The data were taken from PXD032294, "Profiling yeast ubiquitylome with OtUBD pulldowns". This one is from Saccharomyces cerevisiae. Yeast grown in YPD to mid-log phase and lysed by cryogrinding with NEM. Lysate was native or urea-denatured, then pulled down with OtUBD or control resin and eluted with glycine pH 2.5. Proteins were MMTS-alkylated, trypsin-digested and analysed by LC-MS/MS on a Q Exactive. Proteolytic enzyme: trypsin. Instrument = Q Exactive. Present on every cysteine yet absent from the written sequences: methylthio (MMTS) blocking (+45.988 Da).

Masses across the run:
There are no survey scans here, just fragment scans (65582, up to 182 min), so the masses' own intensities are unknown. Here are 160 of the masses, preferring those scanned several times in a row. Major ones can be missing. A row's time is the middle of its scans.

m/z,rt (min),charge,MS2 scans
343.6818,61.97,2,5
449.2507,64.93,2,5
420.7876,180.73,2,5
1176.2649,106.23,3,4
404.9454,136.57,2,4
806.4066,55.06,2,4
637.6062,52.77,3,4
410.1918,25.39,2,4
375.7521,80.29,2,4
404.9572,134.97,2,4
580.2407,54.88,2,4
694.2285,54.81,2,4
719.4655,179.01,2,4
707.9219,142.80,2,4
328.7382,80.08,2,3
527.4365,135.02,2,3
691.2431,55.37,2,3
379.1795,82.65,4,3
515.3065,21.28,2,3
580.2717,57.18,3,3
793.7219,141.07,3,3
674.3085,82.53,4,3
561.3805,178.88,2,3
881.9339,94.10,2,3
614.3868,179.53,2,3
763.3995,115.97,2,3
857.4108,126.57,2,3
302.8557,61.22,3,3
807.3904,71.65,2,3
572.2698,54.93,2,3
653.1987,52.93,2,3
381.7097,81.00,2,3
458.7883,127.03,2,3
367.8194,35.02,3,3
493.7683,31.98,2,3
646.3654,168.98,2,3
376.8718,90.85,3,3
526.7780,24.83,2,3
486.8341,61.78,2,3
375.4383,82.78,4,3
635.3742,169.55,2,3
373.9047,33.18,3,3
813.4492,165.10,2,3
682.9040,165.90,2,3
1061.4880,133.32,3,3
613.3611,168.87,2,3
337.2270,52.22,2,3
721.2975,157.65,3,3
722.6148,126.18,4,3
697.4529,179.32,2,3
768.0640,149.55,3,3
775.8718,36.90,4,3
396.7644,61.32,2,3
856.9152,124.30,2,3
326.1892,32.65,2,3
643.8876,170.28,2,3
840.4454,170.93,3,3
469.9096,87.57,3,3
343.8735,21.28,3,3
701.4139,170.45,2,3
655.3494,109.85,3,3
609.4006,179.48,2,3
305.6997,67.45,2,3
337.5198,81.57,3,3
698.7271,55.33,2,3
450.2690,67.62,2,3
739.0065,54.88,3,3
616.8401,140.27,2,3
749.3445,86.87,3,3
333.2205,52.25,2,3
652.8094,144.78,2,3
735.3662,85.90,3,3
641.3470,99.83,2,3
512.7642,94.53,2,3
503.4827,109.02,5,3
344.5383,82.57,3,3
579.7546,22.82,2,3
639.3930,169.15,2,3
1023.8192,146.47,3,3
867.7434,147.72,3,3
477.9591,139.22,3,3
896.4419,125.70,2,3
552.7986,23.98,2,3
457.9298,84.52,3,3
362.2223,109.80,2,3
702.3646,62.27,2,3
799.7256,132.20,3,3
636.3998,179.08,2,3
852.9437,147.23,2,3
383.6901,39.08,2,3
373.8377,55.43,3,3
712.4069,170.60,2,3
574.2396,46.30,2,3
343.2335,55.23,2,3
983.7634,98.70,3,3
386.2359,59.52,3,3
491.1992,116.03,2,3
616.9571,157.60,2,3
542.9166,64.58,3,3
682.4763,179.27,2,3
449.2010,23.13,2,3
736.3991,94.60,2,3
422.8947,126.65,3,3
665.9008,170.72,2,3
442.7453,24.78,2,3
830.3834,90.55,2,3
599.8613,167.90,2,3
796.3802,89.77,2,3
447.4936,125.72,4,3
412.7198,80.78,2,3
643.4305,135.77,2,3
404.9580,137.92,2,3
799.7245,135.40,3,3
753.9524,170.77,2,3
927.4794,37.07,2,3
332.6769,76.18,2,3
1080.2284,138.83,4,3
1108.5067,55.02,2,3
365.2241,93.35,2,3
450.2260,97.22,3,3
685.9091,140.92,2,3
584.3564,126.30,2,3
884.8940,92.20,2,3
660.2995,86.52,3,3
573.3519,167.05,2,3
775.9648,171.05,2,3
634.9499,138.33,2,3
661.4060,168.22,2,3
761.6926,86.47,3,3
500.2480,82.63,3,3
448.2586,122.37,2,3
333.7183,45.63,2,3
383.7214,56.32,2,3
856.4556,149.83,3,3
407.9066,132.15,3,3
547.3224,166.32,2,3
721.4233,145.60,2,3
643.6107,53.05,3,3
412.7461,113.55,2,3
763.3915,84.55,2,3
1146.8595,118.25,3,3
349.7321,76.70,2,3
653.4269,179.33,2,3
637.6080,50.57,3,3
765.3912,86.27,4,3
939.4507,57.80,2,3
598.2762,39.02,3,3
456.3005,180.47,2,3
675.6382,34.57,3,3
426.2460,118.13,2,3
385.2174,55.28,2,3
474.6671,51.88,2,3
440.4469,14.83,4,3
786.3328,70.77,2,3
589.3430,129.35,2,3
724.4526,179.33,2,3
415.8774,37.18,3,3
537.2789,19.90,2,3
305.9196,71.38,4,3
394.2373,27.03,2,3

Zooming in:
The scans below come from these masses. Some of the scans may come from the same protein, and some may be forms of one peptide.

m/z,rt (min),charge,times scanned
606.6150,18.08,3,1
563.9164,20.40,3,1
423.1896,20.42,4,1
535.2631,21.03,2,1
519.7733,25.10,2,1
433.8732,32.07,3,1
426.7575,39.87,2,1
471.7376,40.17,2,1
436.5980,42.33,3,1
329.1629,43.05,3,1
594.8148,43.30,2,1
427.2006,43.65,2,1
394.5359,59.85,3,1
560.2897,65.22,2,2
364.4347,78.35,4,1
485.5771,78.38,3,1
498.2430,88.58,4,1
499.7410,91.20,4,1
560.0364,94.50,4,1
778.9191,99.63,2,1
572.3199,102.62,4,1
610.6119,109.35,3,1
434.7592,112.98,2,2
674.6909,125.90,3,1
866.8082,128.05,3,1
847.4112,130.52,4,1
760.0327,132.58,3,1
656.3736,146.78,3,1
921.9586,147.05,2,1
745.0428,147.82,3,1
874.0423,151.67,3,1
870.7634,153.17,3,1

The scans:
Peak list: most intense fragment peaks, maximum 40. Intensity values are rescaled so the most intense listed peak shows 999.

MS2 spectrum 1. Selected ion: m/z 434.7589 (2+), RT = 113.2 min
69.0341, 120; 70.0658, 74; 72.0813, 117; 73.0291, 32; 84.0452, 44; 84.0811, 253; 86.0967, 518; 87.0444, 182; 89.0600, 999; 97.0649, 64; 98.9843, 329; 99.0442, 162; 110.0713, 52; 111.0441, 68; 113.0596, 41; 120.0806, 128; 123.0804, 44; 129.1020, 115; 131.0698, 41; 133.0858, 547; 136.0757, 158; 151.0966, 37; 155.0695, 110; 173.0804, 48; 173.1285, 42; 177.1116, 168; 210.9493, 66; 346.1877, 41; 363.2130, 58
Assignment: no peptide assigned

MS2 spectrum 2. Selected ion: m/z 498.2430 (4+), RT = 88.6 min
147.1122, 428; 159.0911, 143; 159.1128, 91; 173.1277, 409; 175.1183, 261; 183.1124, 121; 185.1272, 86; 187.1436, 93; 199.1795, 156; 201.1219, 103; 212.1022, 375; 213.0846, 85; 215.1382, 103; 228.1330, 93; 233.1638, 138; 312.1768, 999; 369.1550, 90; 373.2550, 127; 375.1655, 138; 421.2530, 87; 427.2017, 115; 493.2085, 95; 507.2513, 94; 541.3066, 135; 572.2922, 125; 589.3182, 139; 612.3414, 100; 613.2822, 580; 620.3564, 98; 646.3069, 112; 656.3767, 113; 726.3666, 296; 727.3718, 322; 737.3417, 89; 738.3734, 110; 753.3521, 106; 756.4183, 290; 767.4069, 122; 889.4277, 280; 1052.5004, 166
Assignment: KLNQGADPNYYIWDHR
Match probability: 99%
What each peak is: 159.0911 immonium W, 175.1183 y1, 212.1022 internal PN, 213.0846 internal DP, 228.1330 internal LN, 312.1768 y2, 375.1655 internal PNY, 427.2017 y3, 541.3066 b5, 612.3414 b6, 613.2822 y4, 726.3666 y5, 727.3718 b7, 889.4277 y6, 1052.5004 y7

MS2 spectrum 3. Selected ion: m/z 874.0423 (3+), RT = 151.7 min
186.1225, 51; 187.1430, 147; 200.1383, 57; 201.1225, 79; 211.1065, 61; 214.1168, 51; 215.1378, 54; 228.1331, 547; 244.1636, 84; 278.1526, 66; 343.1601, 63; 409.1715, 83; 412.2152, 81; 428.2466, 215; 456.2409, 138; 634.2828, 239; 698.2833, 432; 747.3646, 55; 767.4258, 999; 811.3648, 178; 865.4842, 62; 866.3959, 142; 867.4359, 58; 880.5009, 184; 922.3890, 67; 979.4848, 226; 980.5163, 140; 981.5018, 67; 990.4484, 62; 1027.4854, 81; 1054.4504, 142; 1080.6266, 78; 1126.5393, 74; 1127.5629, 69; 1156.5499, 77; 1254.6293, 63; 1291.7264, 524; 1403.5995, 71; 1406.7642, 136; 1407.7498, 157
Assignment: VAAN[+0.9840]GHTVDIFAGCYDQIGM[+15.9949]SEMK
Match probability: 75%
Runners-up: VAAN[+0.9840]GHTVDIFAGCYDQIGMSEM[+15.9949]K, 5%; something else, 20%
What each peak is for the leading candidate: 278.1526 y2, 634.2828 b7-18, 698.2833 y6, 747.3646 y7-64, 811.3648 y7, 866.3959 b9, 922.3890 y8-17, 979.4848 b10, 990.4484 b19(2+), 1054.4504 y9, 1126.5393 b11, 1403.5995 b14

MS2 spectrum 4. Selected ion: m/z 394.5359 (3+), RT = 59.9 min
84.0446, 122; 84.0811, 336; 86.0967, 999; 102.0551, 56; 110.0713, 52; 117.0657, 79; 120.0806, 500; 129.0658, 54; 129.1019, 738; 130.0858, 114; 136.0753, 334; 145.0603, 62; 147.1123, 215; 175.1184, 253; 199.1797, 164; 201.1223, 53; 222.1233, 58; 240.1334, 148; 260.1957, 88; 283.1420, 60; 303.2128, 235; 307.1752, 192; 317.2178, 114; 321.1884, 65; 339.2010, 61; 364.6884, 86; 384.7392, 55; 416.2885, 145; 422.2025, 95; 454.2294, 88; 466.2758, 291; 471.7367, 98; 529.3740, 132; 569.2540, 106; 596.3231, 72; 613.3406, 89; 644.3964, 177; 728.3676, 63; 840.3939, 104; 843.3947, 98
Assignment: [-17.0265]-QKVDDFYKR
Match probability: 99%
What each peak is: 84.0446 a1, 84.0811 immonium K-17, 120.0806 immonium F, 136.0753 immonium Y, 175.1184 y1, 222.1233 b2-18, 240.1334 b2, 303.2128 y2, 307.1752 y4(2+), 321.1884 b3-18, 339.2010 b3, 364.6884 y5(2+), 422.2025 y6(2+), 454.2294 b4, 466.2758 y3, 471.7367 y7(2+), 569.2540 b5, 613.3406 y4, 728.3676 y5, 843.3947 y6

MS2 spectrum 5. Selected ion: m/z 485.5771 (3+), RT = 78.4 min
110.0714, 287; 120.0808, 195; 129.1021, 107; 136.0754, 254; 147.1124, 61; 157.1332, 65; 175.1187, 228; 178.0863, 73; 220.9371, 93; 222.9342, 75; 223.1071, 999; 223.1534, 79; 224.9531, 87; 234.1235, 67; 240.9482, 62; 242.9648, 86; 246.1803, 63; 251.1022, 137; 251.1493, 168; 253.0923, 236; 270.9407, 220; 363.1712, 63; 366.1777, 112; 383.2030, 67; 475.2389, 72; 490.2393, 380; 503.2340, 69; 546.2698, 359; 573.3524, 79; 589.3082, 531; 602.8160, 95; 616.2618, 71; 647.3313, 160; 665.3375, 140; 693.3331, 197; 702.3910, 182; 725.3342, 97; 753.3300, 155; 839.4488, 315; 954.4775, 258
Assignment: SYLHDHIVWER
Match probability: 99%
What each peak is: 110.0714 immonium H, 136.0754 immonium Y, 175.1187 y1, 223.1071 a2, 223.1534 internal LH-28, 251.1022 b2, 251.1493 internal LH, 253.0923 internal HD, 366.1777 internal LHD, 490.2393 y3, 503.2340 internal LHDH, 546.2698 y8(2+), 589.3082 y4, 602.8160 y9(2+), 702.3910 y5, 725.3342 a6, 753.3300 b6, 839.4488 y6, 954.4775 y7

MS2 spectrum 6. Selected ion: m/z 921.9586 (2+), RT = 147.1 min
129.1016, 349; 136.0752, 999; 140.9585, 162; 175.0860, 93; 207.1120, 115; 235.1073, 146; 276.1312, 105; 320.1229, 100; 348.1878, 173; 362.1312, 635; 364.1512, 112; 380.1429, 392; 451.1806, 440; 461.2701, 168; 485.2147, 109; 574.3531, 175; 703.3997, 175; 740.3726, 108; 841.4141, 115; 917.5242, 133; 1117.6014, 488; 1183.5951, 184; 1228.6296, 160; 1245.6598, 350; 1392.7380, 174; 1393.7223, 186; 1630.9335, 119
Assignment: DTYAFQAETIELLNSK
Match probability: 99%
What each peak is: 129.1016 y1-18, 136.0752 immonium Y, 207.1120 internal YA-28, 235.1073 internal YA, 276.1312 internal FQ, 348.1878 y3, 362.1312 b3-18, 380.1429 b3, 451.1806 b4, 461.2701 y4, 574.3531 y5, 703.3997 y6, 917.5242 y8, 1117.6014 y10, 1228.6296 y11-17, 1245.6598 y11, 1392.7380 y12

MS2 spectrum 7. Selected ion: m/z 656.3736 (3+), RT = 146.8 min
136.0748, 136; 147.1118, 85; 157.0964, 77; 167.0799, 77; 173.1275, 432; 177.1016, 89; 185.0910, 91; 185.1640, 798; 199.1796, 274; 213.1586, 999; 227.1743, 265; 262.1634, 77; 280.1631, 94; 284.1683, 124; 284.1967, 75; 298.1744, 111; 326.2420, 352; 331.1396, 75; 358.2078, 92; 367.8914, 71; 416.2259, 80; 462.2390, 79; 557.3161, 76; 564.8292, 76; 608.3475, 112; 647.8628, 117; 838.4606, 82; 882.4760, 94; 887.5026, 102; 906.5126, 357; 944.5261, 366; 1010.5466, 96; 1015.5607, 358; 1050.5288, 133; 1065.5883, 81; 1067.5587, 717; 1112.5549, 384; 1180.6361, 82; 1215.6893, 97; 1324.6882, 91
Assignment: VLILGFGSIGQNIGSNLHK
Match probability: 99%
What each peak is: 147.1118 y1, 185.1640 a2, 199.1796 internal LI-28, 213.1586 b2, 227.1743 internal LI, 284.1683 y2, 284.1967 internal ILG, 326.2420 b3, 882.4760 y8, 1050.5288 y10-17, 1067.5587 y10, 1180.6361 y11, 1324.6882 y13

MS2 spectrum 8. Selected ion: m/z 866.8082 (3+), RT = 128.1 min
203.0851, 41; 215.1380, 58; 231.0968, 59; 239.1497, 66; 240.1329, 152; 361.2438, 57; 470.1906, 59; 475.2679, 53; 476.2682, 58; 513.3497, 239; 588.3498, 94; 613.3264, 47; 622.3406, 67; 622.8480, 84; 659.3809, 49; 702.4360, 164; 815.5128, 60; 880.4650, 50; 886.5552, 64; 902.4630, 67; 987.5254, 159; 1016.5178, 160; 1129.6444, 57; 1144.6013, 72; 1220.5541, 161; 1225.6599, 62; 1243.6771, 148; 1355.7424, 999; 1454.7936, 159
Assignment: KQAFLADQNKVPENEAILLDTLK
Match probability: 99%
What each peak is: 215.1380 internal TL, 239.1497 b2-18, 240.1329 b2-17, 361.2438 y3, 475.2679 b4, 476.2682 y4, 588.3498 b5, 613.3264 b11-18(2+), 622.3406 b11(2+), 622.8480 b11(2+) isotope, 659.3809 b6, 702.4360 y6, 815.5128 y7, 886.5552 y8, 902.4630 b8, 1016.5178 b9, 1129.6444 y10, 1144.6013 b10, 1225.6599 b11-18, 1243.6771 b11, 1355.7424 y12, 1454.7936 y13

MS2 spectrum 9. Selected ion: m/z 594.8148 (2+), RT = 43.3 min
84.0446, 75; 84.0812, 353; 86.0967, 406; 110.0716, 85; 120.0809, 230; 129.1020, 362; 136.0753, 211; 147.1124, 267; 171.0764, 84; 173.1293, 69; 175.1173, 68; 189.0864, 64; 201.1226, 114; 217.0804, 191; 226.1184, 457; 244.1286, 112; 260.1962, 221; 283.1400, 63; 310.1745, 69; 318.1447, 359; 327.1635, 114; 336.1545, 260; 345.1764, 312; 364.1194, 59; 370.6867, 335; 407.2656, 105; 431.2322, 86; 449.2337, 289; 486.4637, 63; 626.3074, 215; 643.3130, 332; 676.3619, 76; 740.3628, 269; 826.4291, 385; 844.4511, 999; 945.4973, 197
Assignment: GSVTPANISSQK
Match probability: 90%
What each peak is: 84.0446 immonium Q-17, 84.0812 immonium K-17, 86.0967 immonium L/I, 129.1020 y1-18, 147.1124 y1, 173.1293 internal VT-28, 201.1226 internal VT, 226.1184 b3-18, 244.1286 b3, 283.1400 internal PAN, 327.1635 b4-18, 345.1764 b4, 449.2337 y4, 676.3619 y6, 844.4511 y8, 945.4973 y9

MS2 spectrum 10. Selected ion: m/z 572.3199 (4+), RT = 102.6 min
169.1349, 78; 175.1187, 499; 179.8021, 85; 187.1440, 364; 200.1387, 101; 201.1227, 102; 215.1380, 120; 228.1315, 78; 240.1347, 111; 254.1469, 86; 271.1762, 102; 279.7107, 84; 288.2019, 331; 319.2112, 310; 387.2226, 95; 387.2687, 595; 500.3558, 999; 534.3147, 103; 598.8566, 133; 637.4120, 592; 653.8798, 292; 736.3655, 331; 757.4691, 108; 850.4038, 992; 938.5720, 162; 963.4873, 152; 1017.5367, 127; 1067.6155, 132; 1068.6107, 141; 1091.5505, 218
Assignment: unidentified

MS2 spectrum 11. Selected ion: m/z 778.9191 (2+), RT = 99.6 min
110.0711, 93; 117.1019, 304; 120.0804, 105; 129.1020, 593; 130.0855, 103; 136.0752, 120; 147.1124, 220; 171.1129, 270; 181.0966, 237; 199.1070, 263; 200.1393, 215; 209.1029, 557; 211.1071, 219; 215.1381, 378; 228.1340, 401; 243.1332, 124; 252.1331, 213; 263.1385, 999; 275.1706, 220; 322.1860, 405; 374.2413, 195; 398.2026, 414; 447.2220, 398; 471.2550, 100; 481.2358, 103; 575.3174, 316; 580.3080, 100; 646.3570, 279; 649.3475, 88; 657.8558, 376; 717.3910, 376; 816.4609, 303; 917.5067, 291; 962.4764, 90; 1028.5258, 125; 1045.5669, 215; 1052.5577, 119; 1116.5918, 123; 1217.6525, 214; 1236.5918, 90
Assignment: ELPTAQTVAAKPSPF
Match probability: 99%
What each peak is: 120.0804 immonium F, 171.1129 internal VA, 181.0966 internal PT-18, 199.1070 internal PT, 200.1393 internal AK, 215.1381 a2, 243.1332 b2, 263.1385 y2, 398.2026 internal PTAQ, 447.2220 y4, 575.3174 y5, 646.3570 y6, 649.3475 y13-17(2+), 657.8558 y13(2+), 717.3910 y7, 816.4609 y8, 917.5067 y9, 1045.5669 y10, 1116.5918 y11, 1217.6525 y12

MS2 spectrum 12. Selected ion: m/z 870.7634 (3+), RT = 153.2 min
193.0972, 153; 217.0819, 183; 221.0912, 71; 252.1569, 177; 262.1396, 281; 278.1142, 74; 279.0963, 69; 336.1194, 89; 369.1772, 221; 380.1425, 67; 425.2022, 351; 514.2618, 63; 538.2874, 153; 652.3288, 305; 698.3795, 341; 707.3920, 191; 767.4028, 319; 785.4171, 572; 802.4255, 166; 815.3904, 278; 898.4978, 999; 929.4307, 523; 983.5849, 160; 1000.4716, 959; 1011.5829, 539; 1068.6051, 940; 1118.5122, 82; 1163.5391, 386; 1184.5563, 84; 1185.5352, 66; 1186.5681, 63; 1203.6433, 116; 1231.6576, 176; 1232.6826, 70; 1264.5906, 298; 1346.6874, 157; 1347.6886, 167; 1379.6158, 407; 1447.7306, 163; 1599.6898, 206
Assignment: LRDELASLLGYDTYANYNLYDK
Match probability: 99%
What each peak is: 193.0972 internal GY-28, 217.0819 internal DT, 221.0912 internal GY, 262.1396 y2, 278.1142 internal NY, 279.0963 internal YD, 336.1194 internal GYD, 380.1425 internal YDT, 425.2022 y3, 514.2618 b4, 538.2874 y4, 652.3288 y5, 698.3795 b6, 767.4028 b7-18, 785.4171 b7, 815.3904 y6, 898.4978 b8, 929.4307 y7, 983.5849 a9, 1000.4716 y8, 1011.5829 b9, 1068.6051 b10, 1163.5391 y9, 1231.6576 b11, 1264.5906 y10, 1346.6874 b12, 1347.6886 b12 isotope, 1379.6158 y11, 1447.7306 b13, 1599.6898 y13

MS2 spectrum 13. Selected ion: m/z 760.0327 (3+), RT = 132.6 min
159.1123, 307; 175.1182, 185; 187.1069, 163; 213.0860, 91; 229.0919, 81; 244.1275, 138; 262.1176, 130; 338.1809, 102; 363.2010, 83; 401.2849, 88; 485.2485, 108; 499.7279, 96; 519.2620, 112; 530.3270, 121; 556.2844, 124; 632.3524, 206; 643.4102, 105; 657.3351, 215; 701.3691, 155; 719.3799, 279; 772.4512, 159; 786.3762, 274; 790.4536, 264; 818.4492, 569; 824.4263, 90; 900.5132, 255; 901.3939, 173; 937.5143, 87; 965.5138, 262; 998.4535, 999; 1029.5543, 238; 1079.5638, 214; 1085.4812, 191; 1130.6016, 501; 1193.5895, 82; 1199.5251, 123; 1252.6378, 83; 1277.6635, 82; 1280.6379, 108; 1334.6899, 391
Assignment: RSQFLSVFNNSPDETAFYR
Match probability: 99%
What each peak is: 159.1123 internal SV-28, 175.1182 y1, 187.1069 internal SV, 213.0860 internal PD, 229.0919 internal NN, 262.1176 internal FN, 338.1809 y2, 485.2485 y3, 499.7279 y8(2+), 519.2620 b4, 556.2844 y4, 632.3524 b5, 657.3351 y5, 701.3691 b6-18, 719.3799 b6, 786.3762 y6, 790.4536 a7, 818.4492 b7, 901.3939 y7, 965.5138 b8, 998.4535 y8, 1079.5638 b9, 1085.4812 y9, 1193.5895 b10, 1199.5251 y10, 1252.6378 a11, 1280.6379 b11

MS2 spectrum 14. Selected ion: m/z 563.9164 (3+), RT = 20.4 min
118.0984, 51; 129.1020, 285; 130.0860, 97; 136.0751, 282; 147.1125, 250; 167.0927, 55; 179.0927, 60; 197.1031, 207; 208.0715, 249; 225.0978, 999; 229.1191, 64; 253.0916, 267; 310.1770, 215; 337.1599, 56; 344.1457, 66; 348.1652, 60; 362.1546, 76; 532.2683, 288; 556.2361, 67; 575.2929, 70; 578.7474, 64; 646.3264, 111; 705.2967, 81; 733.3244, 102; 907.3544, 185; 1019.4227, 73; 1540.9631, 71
Assignment: SHHDIDSDHAQHYK
Match probability: 99%
What each peak is: 129.1020 y1-18, 130.0860 y1-17, 136.0751 immonium Y, 147.1125 y1, 197.1031 a2, 225.0978 b2, 229.1191 internal DI, 253.0916 internal HD, 310.1770 y2, 337.1599 internal HAQ, 344.1457 b3-18, 362.1546 b3, 575.2929 y4, 646.3264 y5, 705.2967 b6, 733.3244 y12(2+), 907.3544 b8

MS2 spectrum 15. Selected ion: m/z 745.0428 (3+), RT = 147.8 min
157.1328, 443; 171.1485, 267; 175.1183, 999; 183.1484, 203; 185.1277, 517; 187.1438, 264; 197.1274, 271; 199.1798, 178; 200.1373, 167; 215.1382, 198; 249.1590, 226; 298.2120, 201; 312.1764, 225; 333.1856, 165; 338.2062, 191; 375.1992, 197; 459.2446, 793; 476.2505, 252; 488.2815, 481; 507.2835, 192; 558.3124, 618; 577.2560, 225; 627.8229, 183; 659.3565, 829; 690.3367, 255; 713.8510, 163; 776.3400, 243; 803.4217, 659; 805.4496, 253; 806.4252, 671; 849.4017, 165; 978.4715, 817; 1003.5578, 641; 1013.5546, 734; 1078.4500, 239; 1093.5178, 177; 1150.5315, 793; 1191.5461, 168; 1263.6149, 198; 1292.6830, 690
Assignment: none found

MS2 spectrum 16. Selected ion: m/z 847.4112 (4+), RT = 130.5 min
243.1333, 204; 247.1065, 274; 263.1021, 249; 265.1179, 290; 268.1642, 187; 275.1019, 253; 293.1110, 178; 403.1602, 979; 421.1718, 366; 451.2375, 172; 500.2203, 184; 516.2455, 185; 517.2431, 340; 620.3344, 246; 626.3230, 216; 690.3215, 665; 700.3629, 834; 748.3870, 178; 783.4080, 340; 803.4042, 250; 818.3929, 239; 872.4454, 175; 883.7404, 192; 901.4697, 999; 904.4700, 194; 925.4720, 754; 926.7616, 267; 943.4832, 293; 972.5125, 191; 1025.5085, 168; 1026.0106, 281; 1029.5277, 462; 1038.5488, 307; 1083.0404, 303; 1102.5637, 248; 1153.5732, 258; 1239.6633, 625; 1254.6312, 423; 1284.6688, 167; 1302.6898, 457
Assignment: EYQLEALTEM[+15.9949]LTGQKPTGPGGAASHLPNAM[+15.9949]NK
Match probability: 60%
Runners-up: something else, 40%
What each peak is: 265.1179 a2, 275.1019 b2-18, 293.1110 b2, 403.1602 b3-18, 421.1718 b3, 516.2455 b4-18, 626.3230 y6-64, 690.3215 y6, 803.4042 y7, 818.3929 y17(2+), 1025.5085 y21(2+), 1026.0106 y21(2+) isotope

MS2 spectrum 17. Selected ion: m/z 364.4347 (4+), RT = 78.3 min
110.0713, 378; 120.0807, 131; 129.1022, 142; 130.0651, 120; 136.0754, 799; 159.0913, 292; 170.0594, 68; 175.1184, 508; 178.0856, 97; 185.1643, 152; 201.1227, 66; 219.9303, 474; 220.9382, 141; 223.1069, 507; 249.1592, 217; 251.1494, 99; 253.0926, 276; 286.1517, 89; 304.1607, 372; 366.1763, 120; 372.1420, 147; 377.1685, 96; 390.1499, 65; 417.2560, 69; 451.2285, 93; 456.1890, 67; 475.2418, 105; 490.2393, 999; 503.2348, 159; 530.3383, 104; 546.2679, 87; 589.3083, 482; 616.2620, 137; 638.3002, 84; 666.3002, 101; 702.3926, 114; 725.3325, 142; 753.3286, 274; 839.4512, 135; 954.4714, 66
Same neutral mass as scan 5, at another charge and at about the same time. The peaks in common include that scan's b6, y1, y3, y4, y5, y6, y7 and y8(2+).
Assignment: SYLHDHIVWER
Match probability: 99%
What each peak is: 110.0713 immonium H, 136.0754 immonium Y, 159.0913 immonium W, 175.1184 y1, 223.1069 a2, 251.1494 internal LH, 253.0926 internal HD, 286.1517 y2-18, 304.1607 y2, 366.1763 internal LHD, 377.1685 b6(2+), 390.1499 internal HDH, 490.2393 y3, 503.2348 internal LHDH, 546.2679 y8(2+), 589.3083 y4, 702.3926 y5, 725.3325 a6, 753.3286 b6, 839.4512 y6, 954.4714 y7

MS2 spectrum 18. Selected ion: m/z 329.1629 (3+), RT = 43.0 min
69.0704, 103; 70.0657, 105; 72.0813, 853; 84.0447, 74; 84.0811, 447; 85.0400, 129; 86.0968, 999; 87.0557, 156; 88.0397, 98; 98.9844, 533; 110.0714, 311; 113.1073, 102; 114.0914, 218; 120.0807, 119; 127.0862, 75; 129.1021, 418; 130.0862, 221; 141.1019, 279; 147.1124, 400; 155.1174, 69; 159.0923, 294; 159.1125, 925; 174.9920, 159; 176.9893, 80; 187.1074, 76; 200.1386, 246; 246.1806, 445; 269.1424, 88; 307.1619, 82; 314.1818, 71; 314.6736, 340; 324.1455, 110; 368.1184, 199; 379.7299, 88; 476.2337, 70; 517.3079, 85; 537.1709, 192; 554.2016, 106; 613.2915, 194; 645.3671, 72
Assignment: SVWHDDVK
Match probability: 99%
What each peak is: 72.0813 immonium V, 84.0811 immonium K-17, 88.0397 immonium D, 110.0714 immonium H, 129.1021 y1-18, 130.0862 y1-17, 147.1124 y1, 159.0923 immonium W, 159.1125 a2, 187.1074 b2, 246.1806 y2, 368.1184 internal HDD, 476.2337 y4, 554.2016 internal WHDD, 613.2915 y5

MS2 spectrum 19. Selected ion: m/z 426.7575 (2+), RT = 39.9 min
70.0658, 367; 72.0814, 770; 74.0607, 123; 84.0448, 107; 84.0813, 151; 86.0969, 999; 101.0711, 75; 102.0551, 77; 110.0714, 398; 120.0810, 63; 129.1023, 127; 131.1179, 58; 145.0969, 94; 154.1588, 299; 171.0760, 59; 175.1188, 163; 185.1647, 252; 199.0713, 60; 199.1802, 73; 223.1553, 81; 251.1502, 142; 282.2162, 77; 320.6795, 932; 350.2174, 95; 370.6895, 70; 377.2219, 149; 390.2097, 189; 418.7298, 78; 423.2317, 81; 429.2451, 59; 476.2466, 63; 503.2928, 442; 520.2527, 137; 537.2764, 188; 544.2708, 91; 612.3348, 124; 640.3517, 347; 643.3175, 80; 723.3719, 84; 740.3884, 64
Assignment: VLHLNTR
Match probability: 99%
What each peak is: 72.0814 immonium V, 74.0607 immonium T, 86.0969 immonium L/I, 110.0714 immonium H, 175.1188 y1, 185.1647 a2, 223.1553 internal LH-28, 251.1502 internal LH, 320.6795 y5(2+), 350.2174 b3, 377.2219 y6(2+), 390.2097 y3, 503.2928 y4, 640.3517 y5

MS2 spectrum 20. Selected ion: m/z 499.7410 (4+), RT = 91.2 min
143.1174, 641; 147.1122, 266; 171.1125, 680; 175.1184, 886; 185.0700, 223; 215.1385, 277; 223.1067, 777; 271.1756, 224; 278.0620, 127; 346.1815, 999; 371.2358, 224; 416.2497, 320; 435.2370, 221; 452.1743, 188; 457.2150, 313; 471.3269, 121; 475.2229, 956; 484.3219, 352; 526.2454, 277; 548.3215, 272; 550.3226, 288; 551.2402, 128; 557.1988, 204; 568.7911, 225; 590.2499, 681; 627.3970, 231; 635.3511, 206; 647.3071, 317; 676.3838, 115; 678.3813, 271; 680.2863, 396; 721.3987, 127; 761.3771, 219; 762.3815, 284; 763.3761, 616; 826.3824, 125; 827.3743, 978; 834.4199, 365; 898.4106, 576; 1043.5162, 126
Assignment: SYKDYIHSGLELDEGNR
Match probability: 90%
What each peak is: 175.1184 y1, 223.1067 a2, 346.1815 y3, 457.2150 y4-18, 475.2229 y4, 526.2454 b9(2+), 590.2499 y5, 647.3071 b11(2+)

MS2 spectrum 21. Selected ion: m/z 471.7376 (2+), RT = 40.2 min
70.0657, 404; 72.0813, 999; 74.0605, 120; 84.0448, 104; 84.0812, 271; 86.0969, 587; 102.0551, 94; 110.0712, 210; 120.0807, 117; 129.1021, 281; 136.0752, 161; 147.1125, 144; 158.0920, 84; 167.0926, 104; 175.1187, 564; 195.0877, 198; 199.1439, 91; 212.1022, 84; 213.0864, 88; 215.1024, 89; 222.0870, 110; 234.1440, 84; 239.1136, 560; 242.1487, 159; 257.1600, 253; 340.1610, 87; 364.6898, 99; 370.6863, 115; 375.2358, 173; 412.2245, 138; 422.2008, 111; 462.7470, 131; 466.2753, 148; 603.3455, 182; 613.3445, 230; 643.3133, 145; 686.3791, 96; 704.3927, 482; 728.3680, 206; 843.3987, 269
Relative to scan 4, the neutral mass is about 239.13 Da lighter. The peaks in common include that scan's y1, y3, y4, y5, y5(2+), y6 and y6(2+). Moved by the same mass: that scan's b4 to 215.1024 (b2 here).
Assignment: VDDFYKR
Match probability: 99%
What each peak is: 72.0813 immonium V, 84.0812 immonium K-17, 120.0807 immonium F, 136.0752 immonium Y, 158.0920 y1-17, 175.1187 y1, 215.1024 b2, 364.6898 y5(2+), 422.2008 y6(2+), 466.2753 y3, 613.3445 y4, 728.3680 y5, 843.3987 y6
Probable co-eluting peptide: THTIDLSR (2+, m/z 471.75): 239.1136 b2, 340.1610 b3, 375.2358 y3, 603.3455 y5, 704.3927 y6

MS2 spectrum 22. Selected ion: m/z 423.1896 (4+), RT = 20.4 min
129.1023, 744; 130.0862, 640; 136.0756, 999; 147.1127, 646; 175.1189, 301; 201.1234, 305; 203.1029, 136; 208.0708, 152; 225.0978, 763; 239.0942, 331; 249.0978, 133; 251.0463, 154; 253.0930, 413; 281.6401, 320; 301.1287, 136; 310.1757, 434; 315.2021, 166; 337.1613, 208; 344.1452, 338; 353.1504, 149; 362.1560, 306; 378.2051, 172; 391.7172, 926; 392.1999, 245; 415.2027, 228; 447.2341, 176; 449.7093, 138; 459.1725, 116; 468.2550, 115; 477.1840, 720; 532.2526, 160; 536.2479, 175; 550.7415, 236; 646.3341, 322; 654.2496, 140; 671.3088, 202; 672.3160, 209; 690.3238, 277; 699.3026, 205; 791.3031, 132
The same neutral mass as scan 14, in a different charge state and at about the same time. The peaks in common include that scan's b2, b3, y1, y2 and y5.
Assignment: SHHDIDSDHAQHYK
Match probability: 99%
What each peak is: 129.1023 y1-18, 130.0862 y1-17, 136.0756 immonium Y, 147.1127 y1, 225.0978 b2, 239.0942 b4(2+), 253.0930 internal HD, 301.1287 internal HY, 310.1757 y2, 337.1613 internal HAQ, 344.1452 b3-18, 353.1504 b6(2+), 362.1560 b3, 392.1999 y6(2+), 447.2341 y3, 449.7093 y7(2+), 459.1725 b4-18, 477.1840 b4, 550.7415 y9(2+), 646.3341 y5

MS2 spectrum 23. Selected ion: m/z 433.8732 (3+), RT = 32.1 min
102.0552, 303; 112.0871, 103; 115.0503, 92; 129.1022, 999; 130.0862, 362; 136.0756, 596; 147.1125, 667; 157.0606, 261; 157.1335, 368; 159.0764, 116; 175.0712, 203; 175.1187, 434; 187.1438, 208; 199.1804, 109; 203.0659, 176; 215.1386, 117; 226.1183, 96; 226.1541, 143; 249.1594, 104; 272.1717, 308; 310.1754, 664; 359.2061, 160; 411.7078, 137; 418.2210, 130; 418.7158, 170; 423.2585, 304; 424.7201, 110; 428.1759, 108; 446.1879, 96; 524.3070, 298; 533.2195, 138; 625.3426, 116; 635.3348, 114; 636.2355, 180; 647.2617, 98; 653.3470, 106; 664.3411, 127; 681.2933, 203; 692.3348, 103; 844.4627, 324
Assignment: SDKDSNETLYK
Match probability: 99%
What each peak is: 102.0552 immonium E, 129.1022 y1-18, 130.0862 y1-17, 136.0756 immonium Y, 147.1125 y1, 175.0712 a2, 187.1438 internal TL-28, 203.0659 b2, 215.1386 internal TL, 310.1754 y2, 423.2585 y3, 428.1759 b4-18, 446.1879 b4, 524.3070 y4, 533.2195 b5, 635.3348 y5-18, 647.2617 b6, 653.3470 y5

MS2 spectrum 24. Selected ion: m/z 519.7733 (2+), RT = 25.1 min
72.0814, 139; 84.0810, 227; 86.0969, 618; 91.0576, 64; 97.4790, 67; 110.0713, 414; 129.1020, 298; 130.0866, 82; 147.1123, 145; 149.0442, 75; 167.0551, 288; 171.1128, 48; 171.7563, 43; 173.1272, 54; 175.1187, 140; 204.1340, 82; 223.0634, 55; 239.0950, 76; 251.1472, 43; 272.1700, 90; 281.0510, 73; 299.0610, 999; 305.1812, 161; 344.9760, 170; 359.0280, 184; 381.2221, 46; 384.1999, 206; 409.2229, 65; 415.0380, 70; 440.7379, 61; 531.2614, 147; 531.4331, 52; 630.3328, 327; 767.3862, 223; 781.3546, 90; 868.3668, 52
Assignment: SALHVQNNR
Match probability: 75%
Runners-up: something else, 25%
What each peak is: 72.0814 immonium V, 86.0969 immonium L/I, 110.0713 immonium H, 175.1187 y1, 381.2221 a4, 384.1999 y6(2+), 409.2229 b4, 440.7379 y7(2+), 531.2614 y4, 630.3328 y5, 767.3862 y6

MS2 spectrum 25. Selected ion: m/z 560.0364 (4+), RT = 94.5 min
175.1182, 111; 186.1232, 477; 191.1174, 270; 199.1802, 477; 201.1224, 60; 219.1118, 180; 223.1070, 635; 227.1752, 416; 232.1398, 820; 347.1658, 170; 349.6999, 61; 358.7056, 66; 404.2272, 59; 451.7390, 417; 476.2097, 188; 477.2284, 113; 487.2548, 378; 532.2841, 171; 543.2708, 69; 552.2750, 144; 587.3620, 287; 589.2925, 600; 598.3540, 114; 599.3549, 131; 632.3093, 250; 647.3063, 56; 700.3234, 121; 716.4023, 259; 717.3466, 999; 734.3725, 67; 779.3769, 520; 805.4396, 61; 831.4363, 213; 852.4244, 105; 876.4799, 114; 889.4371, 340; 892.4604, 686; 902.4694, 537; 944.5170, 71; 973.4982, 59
Against scan 20, this peptide measures about 241.18 Da heavier. The peaks in common include that scan's b11(2+). Moved by the same mass: that scan's y3 to 587.3620 (y5 here), y4 to 716.4023 (y6 here), y5 to 831.4363 (y7 here).
Assignment: SYKDYIHSGLELDEGNRLK
Match probability: 90%
What each peak is: 223.1070 a2, 349.6999 y6-18(2+), 358.7056 y6(2+), 476.2097 b4-18, 587.3620 y5, 647.3063 b11(2+), 716.4023 y6, 734.3725 y13(2+), 831.4363 y7, 944.5170 y8

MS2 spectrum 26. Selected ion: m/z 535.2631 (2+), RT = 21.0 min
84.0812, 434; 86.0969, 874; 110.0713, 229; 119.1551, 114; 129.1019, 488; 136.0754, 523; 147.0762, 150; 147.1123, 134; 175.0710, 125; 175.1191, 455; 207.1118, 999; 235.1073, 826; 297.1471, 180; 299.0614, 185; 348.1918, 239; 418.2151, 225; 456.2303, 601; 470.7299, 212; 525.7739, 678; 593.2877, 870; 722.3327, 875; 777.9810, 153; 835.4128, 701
Assignment: AYLEHSGHR
Match probability: 99%
What each peak is: 86.0969 immonium L/I, 110.0713 immonium H, 136.0754 immonium Y, 175.1191 y1, 207.1118 a2, 235.1073 b2, 297.1471 y5(2+), 348.1918 b3, 418.2151 y7(2+), 456.2303 y4, 593.2877 y5, 722.3327 y6, 835.4128 y7

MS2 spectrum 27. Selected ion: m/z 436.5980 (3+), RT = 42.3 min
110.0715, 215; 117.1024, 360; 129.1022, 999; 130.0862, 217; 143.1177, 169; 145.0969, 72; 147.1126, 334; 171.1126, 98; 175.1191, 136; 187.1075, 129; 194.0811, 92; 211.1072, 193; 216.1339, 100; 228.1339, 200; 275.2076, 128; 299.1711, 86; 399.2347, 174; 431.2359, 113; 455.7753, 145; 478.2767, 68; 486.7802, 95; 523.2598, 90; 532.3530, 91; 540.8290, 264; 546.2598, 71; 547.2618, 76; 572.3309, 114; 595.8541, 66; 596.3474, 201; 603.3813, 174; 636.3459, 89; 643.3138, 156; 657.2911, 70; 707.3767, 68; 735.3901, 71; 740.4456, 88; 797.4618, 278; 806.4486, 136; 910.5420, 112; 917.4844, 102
Assignment: VQGLIGHASAVKK
Match probability: 99%
What each peak is: 110.0715 immonium H, 129.1022 y1-18, 130.0862 y1-17, 143.1177 internal GL-28, 147.1126 y1, 171.1126 internal GL, 211.1072 b2-17, 228.1339 b2, 275.2076 y2, 299.1711 internal QGL, 399.2347 y8(2+), 455.7753 y9(2+), 540.8290 y11(2+), 572.3309 b12-18(2+), 595.8541 y12-18(2+), 596.3474 y12-17(2+), 603.3813 y6, 740.4456 y7, 797.4618 y8, 910.5420 y9, 917.4844 b10-17

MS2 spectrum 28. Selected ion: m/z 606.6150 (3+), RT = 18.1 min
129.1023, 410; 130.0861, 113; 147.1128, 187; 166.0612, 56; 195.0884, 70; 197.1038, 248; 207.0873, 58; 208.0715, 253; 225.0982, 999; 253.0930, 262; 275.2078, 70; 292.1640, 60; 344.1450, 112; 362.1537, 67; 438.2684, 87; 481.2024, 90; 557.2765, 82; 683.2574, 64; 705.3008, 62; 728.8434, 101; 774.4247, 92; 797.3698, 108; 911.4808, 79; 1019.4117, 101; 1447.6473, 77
Against scan 22, this peptide measures about 128.09 Da heavier. Recurring here: that scan's b2, b3 and y1. Moved by the same mass: that scan's y2 to 438.2684 (y3 here), y5 to 774.4247 (y6 here).
Assignment: SHHDIDSDHAQHYKK
Match probability: 99%
What each peak is: 129.1023 y1-18, 130.0861 y1-17, 147.1128 y1, 197.1038 a2, 207.0873 b2-18, 225.0982 b2, 253.0930 internal HD, 275.2078 y2, 292.1640 internal YK, 344.1450 b3-18, 362.1537 b3, 438.2684 y3, 481.2024 internal HDID, 557.2765 y9(2+), 705.3008 b6, 728.8434 y12(2+), 774.4247 y6, 797.3698 y13(2+), 911.4808 y7

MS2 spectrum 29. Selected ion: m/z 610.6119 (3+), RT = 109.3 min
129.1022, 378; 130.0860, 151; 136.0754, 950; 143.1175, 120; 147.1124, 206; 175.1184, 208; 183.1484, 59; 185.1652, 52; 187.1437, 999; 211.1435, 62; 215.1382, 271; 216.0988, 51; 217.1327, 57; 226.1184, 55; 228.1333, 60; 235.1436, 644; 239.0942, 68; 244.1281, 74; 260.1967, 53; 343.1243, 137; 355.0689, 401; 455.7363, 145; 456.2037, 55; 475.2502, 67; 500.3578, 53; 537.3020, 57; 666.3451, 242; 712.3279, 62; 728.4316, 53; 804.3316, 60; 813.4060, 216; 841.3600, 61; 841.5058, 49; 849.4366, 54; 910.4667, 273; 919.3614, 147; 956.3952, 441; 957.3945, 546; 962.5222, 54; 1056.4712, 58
Assignment: DKTNETDDPFENYLK isolated at M+1
Match probability: 99%
What each peak is: 129.1022 y1-18, 130.0860 y1-17, 136.0754 immonium Y, 147.1124 y1, 226.1184 b2-18, 244.1281 b2, 260.1967 y2, 455.7363 y7(2+), 537.3020 y4, 666.3451 y5, 804.3316 b7, 813.4060 y6, 910.4667 y7, 919.3614 b8

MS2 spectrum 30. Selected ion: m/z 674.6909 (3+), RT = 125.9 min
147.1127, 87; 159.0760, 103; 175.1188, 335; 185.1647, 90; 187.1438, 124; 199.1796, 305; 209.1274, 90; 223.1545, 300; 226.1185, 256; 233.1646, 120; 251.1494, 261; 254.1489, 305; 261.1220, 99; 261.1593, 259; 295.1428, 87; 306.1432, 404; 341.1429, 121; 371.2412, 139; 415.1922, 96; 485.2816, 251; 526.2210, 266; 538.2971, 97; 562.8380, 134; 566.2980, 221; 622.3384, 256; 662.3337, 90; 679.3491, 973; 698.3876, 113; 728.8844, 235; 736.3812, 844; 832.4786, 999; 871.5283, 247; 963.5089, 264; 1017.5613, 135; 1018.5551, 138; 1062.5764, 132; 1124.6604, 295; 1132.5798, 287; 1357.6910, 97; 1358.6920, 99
Assignment: TGFFLVPQN[+0.9840]GQPLHNPVR
Match probability: 95%
What each peak is: 159.0760 b2, 175.1188 y1, 223.1545 internal LH-28, 226.1185 internal PQ, 233.1646 internal FL-28, 251.1494 internal LH, 261.1593 internal FL, 295.1428 internal FF, 306.1432 b3, 341.1429 internal PQN[+0.9840], 371.2412 y3, 485.2816 y4, 526.2210 internal PQN[+0.9840]GQ, 538.2971 a5, 566.2980 b5, 622.3384 y5, 679.3491 y12(2+), 728.8844 y13(2+), 832.4786 y7, 1017.5613 y9, 1132.5798 y10, 1357.6910 y12, 1358.6920 y12 isotope

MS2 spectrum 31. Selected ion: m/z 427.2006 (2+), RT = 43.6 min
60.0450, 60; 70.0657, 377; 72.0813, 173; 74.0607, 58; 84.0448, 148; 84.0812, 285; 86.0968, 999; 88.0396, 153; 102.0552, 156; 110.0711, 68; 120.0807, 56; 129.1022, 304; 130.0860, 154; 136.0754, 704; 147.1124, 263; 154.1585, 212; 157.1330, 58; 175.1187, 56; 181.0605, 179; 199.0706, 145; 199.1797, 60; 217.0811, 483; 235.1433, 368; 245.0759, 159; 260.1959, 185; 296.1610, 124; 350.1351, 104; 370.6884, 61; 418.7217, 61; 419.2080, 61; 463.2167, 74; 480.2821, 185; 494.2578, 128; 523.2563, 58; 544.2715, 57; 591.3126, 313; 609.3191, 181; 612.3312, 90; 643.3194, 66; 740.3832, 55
Assignment: DEEGYLK
Match probability: 95%
What each peak is: 84.0448 immonium E-18, 84.0812 immonium K-17, 86.0968 immonium L/I, 88.0396 a1, 102.0552 immonium E, 129.1022 y1-18, 130.0860 y1-17, 136.0754 immonium Y, 147.1124 y1, 217.0811 a2, 245.0759 b2, 260.1959 y2, 296.1610 y5-18(2+), 350.1351 internal EGY, 463.2167 internal EGYL, 480.2821 y4, 591.3126 y5-18, 609.3191 y5

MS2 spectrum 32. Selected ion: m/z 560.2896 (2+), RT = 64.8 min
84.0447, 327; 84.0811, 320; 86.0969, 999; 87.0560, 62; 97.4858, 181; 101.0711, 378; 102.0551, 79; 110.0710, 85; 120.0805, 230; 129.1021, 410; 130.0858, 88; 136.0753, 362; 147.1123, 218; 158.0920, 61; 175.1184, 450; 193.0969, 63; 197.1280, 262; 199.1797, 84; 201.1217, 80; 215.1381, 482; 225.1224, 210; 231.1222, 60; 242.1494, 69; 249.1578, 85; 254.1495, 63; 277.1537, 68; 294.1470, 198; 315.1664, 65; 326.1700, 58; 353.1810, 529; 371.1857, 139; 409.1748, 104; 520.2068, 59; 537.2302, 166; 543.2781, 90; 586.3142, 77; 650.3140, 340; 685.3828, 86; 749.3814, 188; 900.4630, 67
Assignment: ELQVLQDM[+15.9949]K
Match probability: 99%
What each peak is: 84.0447 immonium E-18, 84.0811 immonium K-17, 86.0969 immonium L/I, 101.0711 immonium Q, 102.0551 a1, 129.1021 y1-18, 130.0858 y1-17, 147.1123 y1, 215.1381 a2, 225.1224 b2-18, 242.1494 internal LQ, 294.1470 y2, 353.1810 b3-18, 371.1857 b3, 409.1748 y3, 520.2068 y4-17, 537.2302 y4, 586.3142 y5-64, 650.3140 y5, 685.3828 y6-64, 749.3814 y6

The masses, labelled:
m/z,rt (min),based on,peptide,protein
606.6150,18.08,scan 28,SHHDIDSDHAQHYKK,SEC23
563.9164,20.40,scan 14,SHHDIDSDHAQHYK,SEC23
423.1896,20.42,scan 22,SHHDIDSDHAQHYK,SEC23
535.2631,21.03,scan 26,AYLEHSGHR,PAT1
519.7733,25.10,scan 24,SALHVQNNR (uncertain),"REG1, if the peptide is right"
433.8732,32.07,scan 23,SDKDSNETLYK,PRD1
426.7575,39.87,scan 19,VLHLNTR,PHO90
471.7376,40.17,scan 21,VDDFYKR,PHO90 (or a close relative)
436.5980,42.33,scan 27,VQGLIGHASAVKK,SEC23
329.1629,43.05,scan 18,SVWHDDVK,PRD1
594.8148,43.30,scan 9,GSVTPANISSQK,REG1
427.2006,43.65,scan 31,DEEGYLK,SEC23
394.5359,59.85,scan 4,[-17.0265]-QKVDDFYKR,PHO90
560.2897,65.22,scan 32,ELQVLQDM[+15.9949]K,PRD1
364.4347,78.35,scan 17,SYLHDHIVWER,PHO90 (or a close relative)
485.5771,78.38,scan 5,SYLHDHIVWER,PHO90 (or a close relative)
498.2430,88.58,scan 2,KLNQGADPNYYIWDHR,PRD1
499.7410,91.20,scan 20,SYKDYIHSGLELDEGNR,PRD1
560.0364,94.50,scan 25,SYKDYIHSGLELDEGNRLK,PRD1
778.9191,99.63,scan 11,ELPTAQTVAAKPSPF,PHO90
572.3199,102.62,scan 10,unknown,-
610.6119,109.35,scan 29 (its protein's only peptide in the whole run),DKTNETDDPFENYLK isolated at M+1,VPS52 (rests on one peptide)
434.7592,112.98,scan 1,"likely an ethoxylated polymer, one of a series with steps of C2H4O",-
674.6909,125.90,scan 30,TGFFLVPQN[+0.9840]GQPLHNPVR,SAN1
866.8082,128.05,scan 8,KQAFLADQNKVPENEAILLDTLK,PRD1
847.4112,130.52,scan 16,EYQLEALTEM[+15.9949]LTGQKPTGPGGAASHLPNAM[+15.9949]NK (uncertain),"SEC23, if the peptide is right"
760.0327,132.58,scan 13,RSQFLSVFNNSPDETAFYR,SEC23
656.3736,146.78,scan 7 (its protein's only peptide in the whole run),VLILGFGSIGQNIGSNLHK,YPL113C (rests on one peptide)
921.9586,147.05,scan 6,DTYAFQAETIELLNSK,PHO90
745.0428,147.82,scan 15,unknown,-
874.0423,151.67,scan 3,VAAN[+0.9840]GHTVDIFAGCYDQIGM[+15.9949]SEMK (uncertain),"SEC23, if the peptide is right"
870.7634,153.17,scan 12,LRDELASLLGYDTYANYNLYDK,PRD1

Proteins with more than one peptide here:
- Scans 2, 8, 12, 18, 20, 23, 25 and 32: 8 peptides of Saccharolysin (PRD1, P25375). These scans cover residues 162-180, 229-239, 261-305, 331-339, 345-360 and 413-420 of its 712 residues.
- Scans 4, 5, 6, 11, 17, 19 and 21: 6 peptides of Low-affinity phosphate transporter PHO90 (PHO90, P39535). These scans cover residues 90-104, 148-156, 277-283, 295-310 and 337-347 of its 881 residues. 2 of the peptides could also come from a close relative.
- Scans 13, 14, 22, 27, 28 and 31: 5 peptides of Protein transport protein SEC23 (SEC23, P15303). These scans cover residues 310-324, 391-397, 414-426 and 592-610 of its 768 residues. Scans 3 and 16 may belong here too.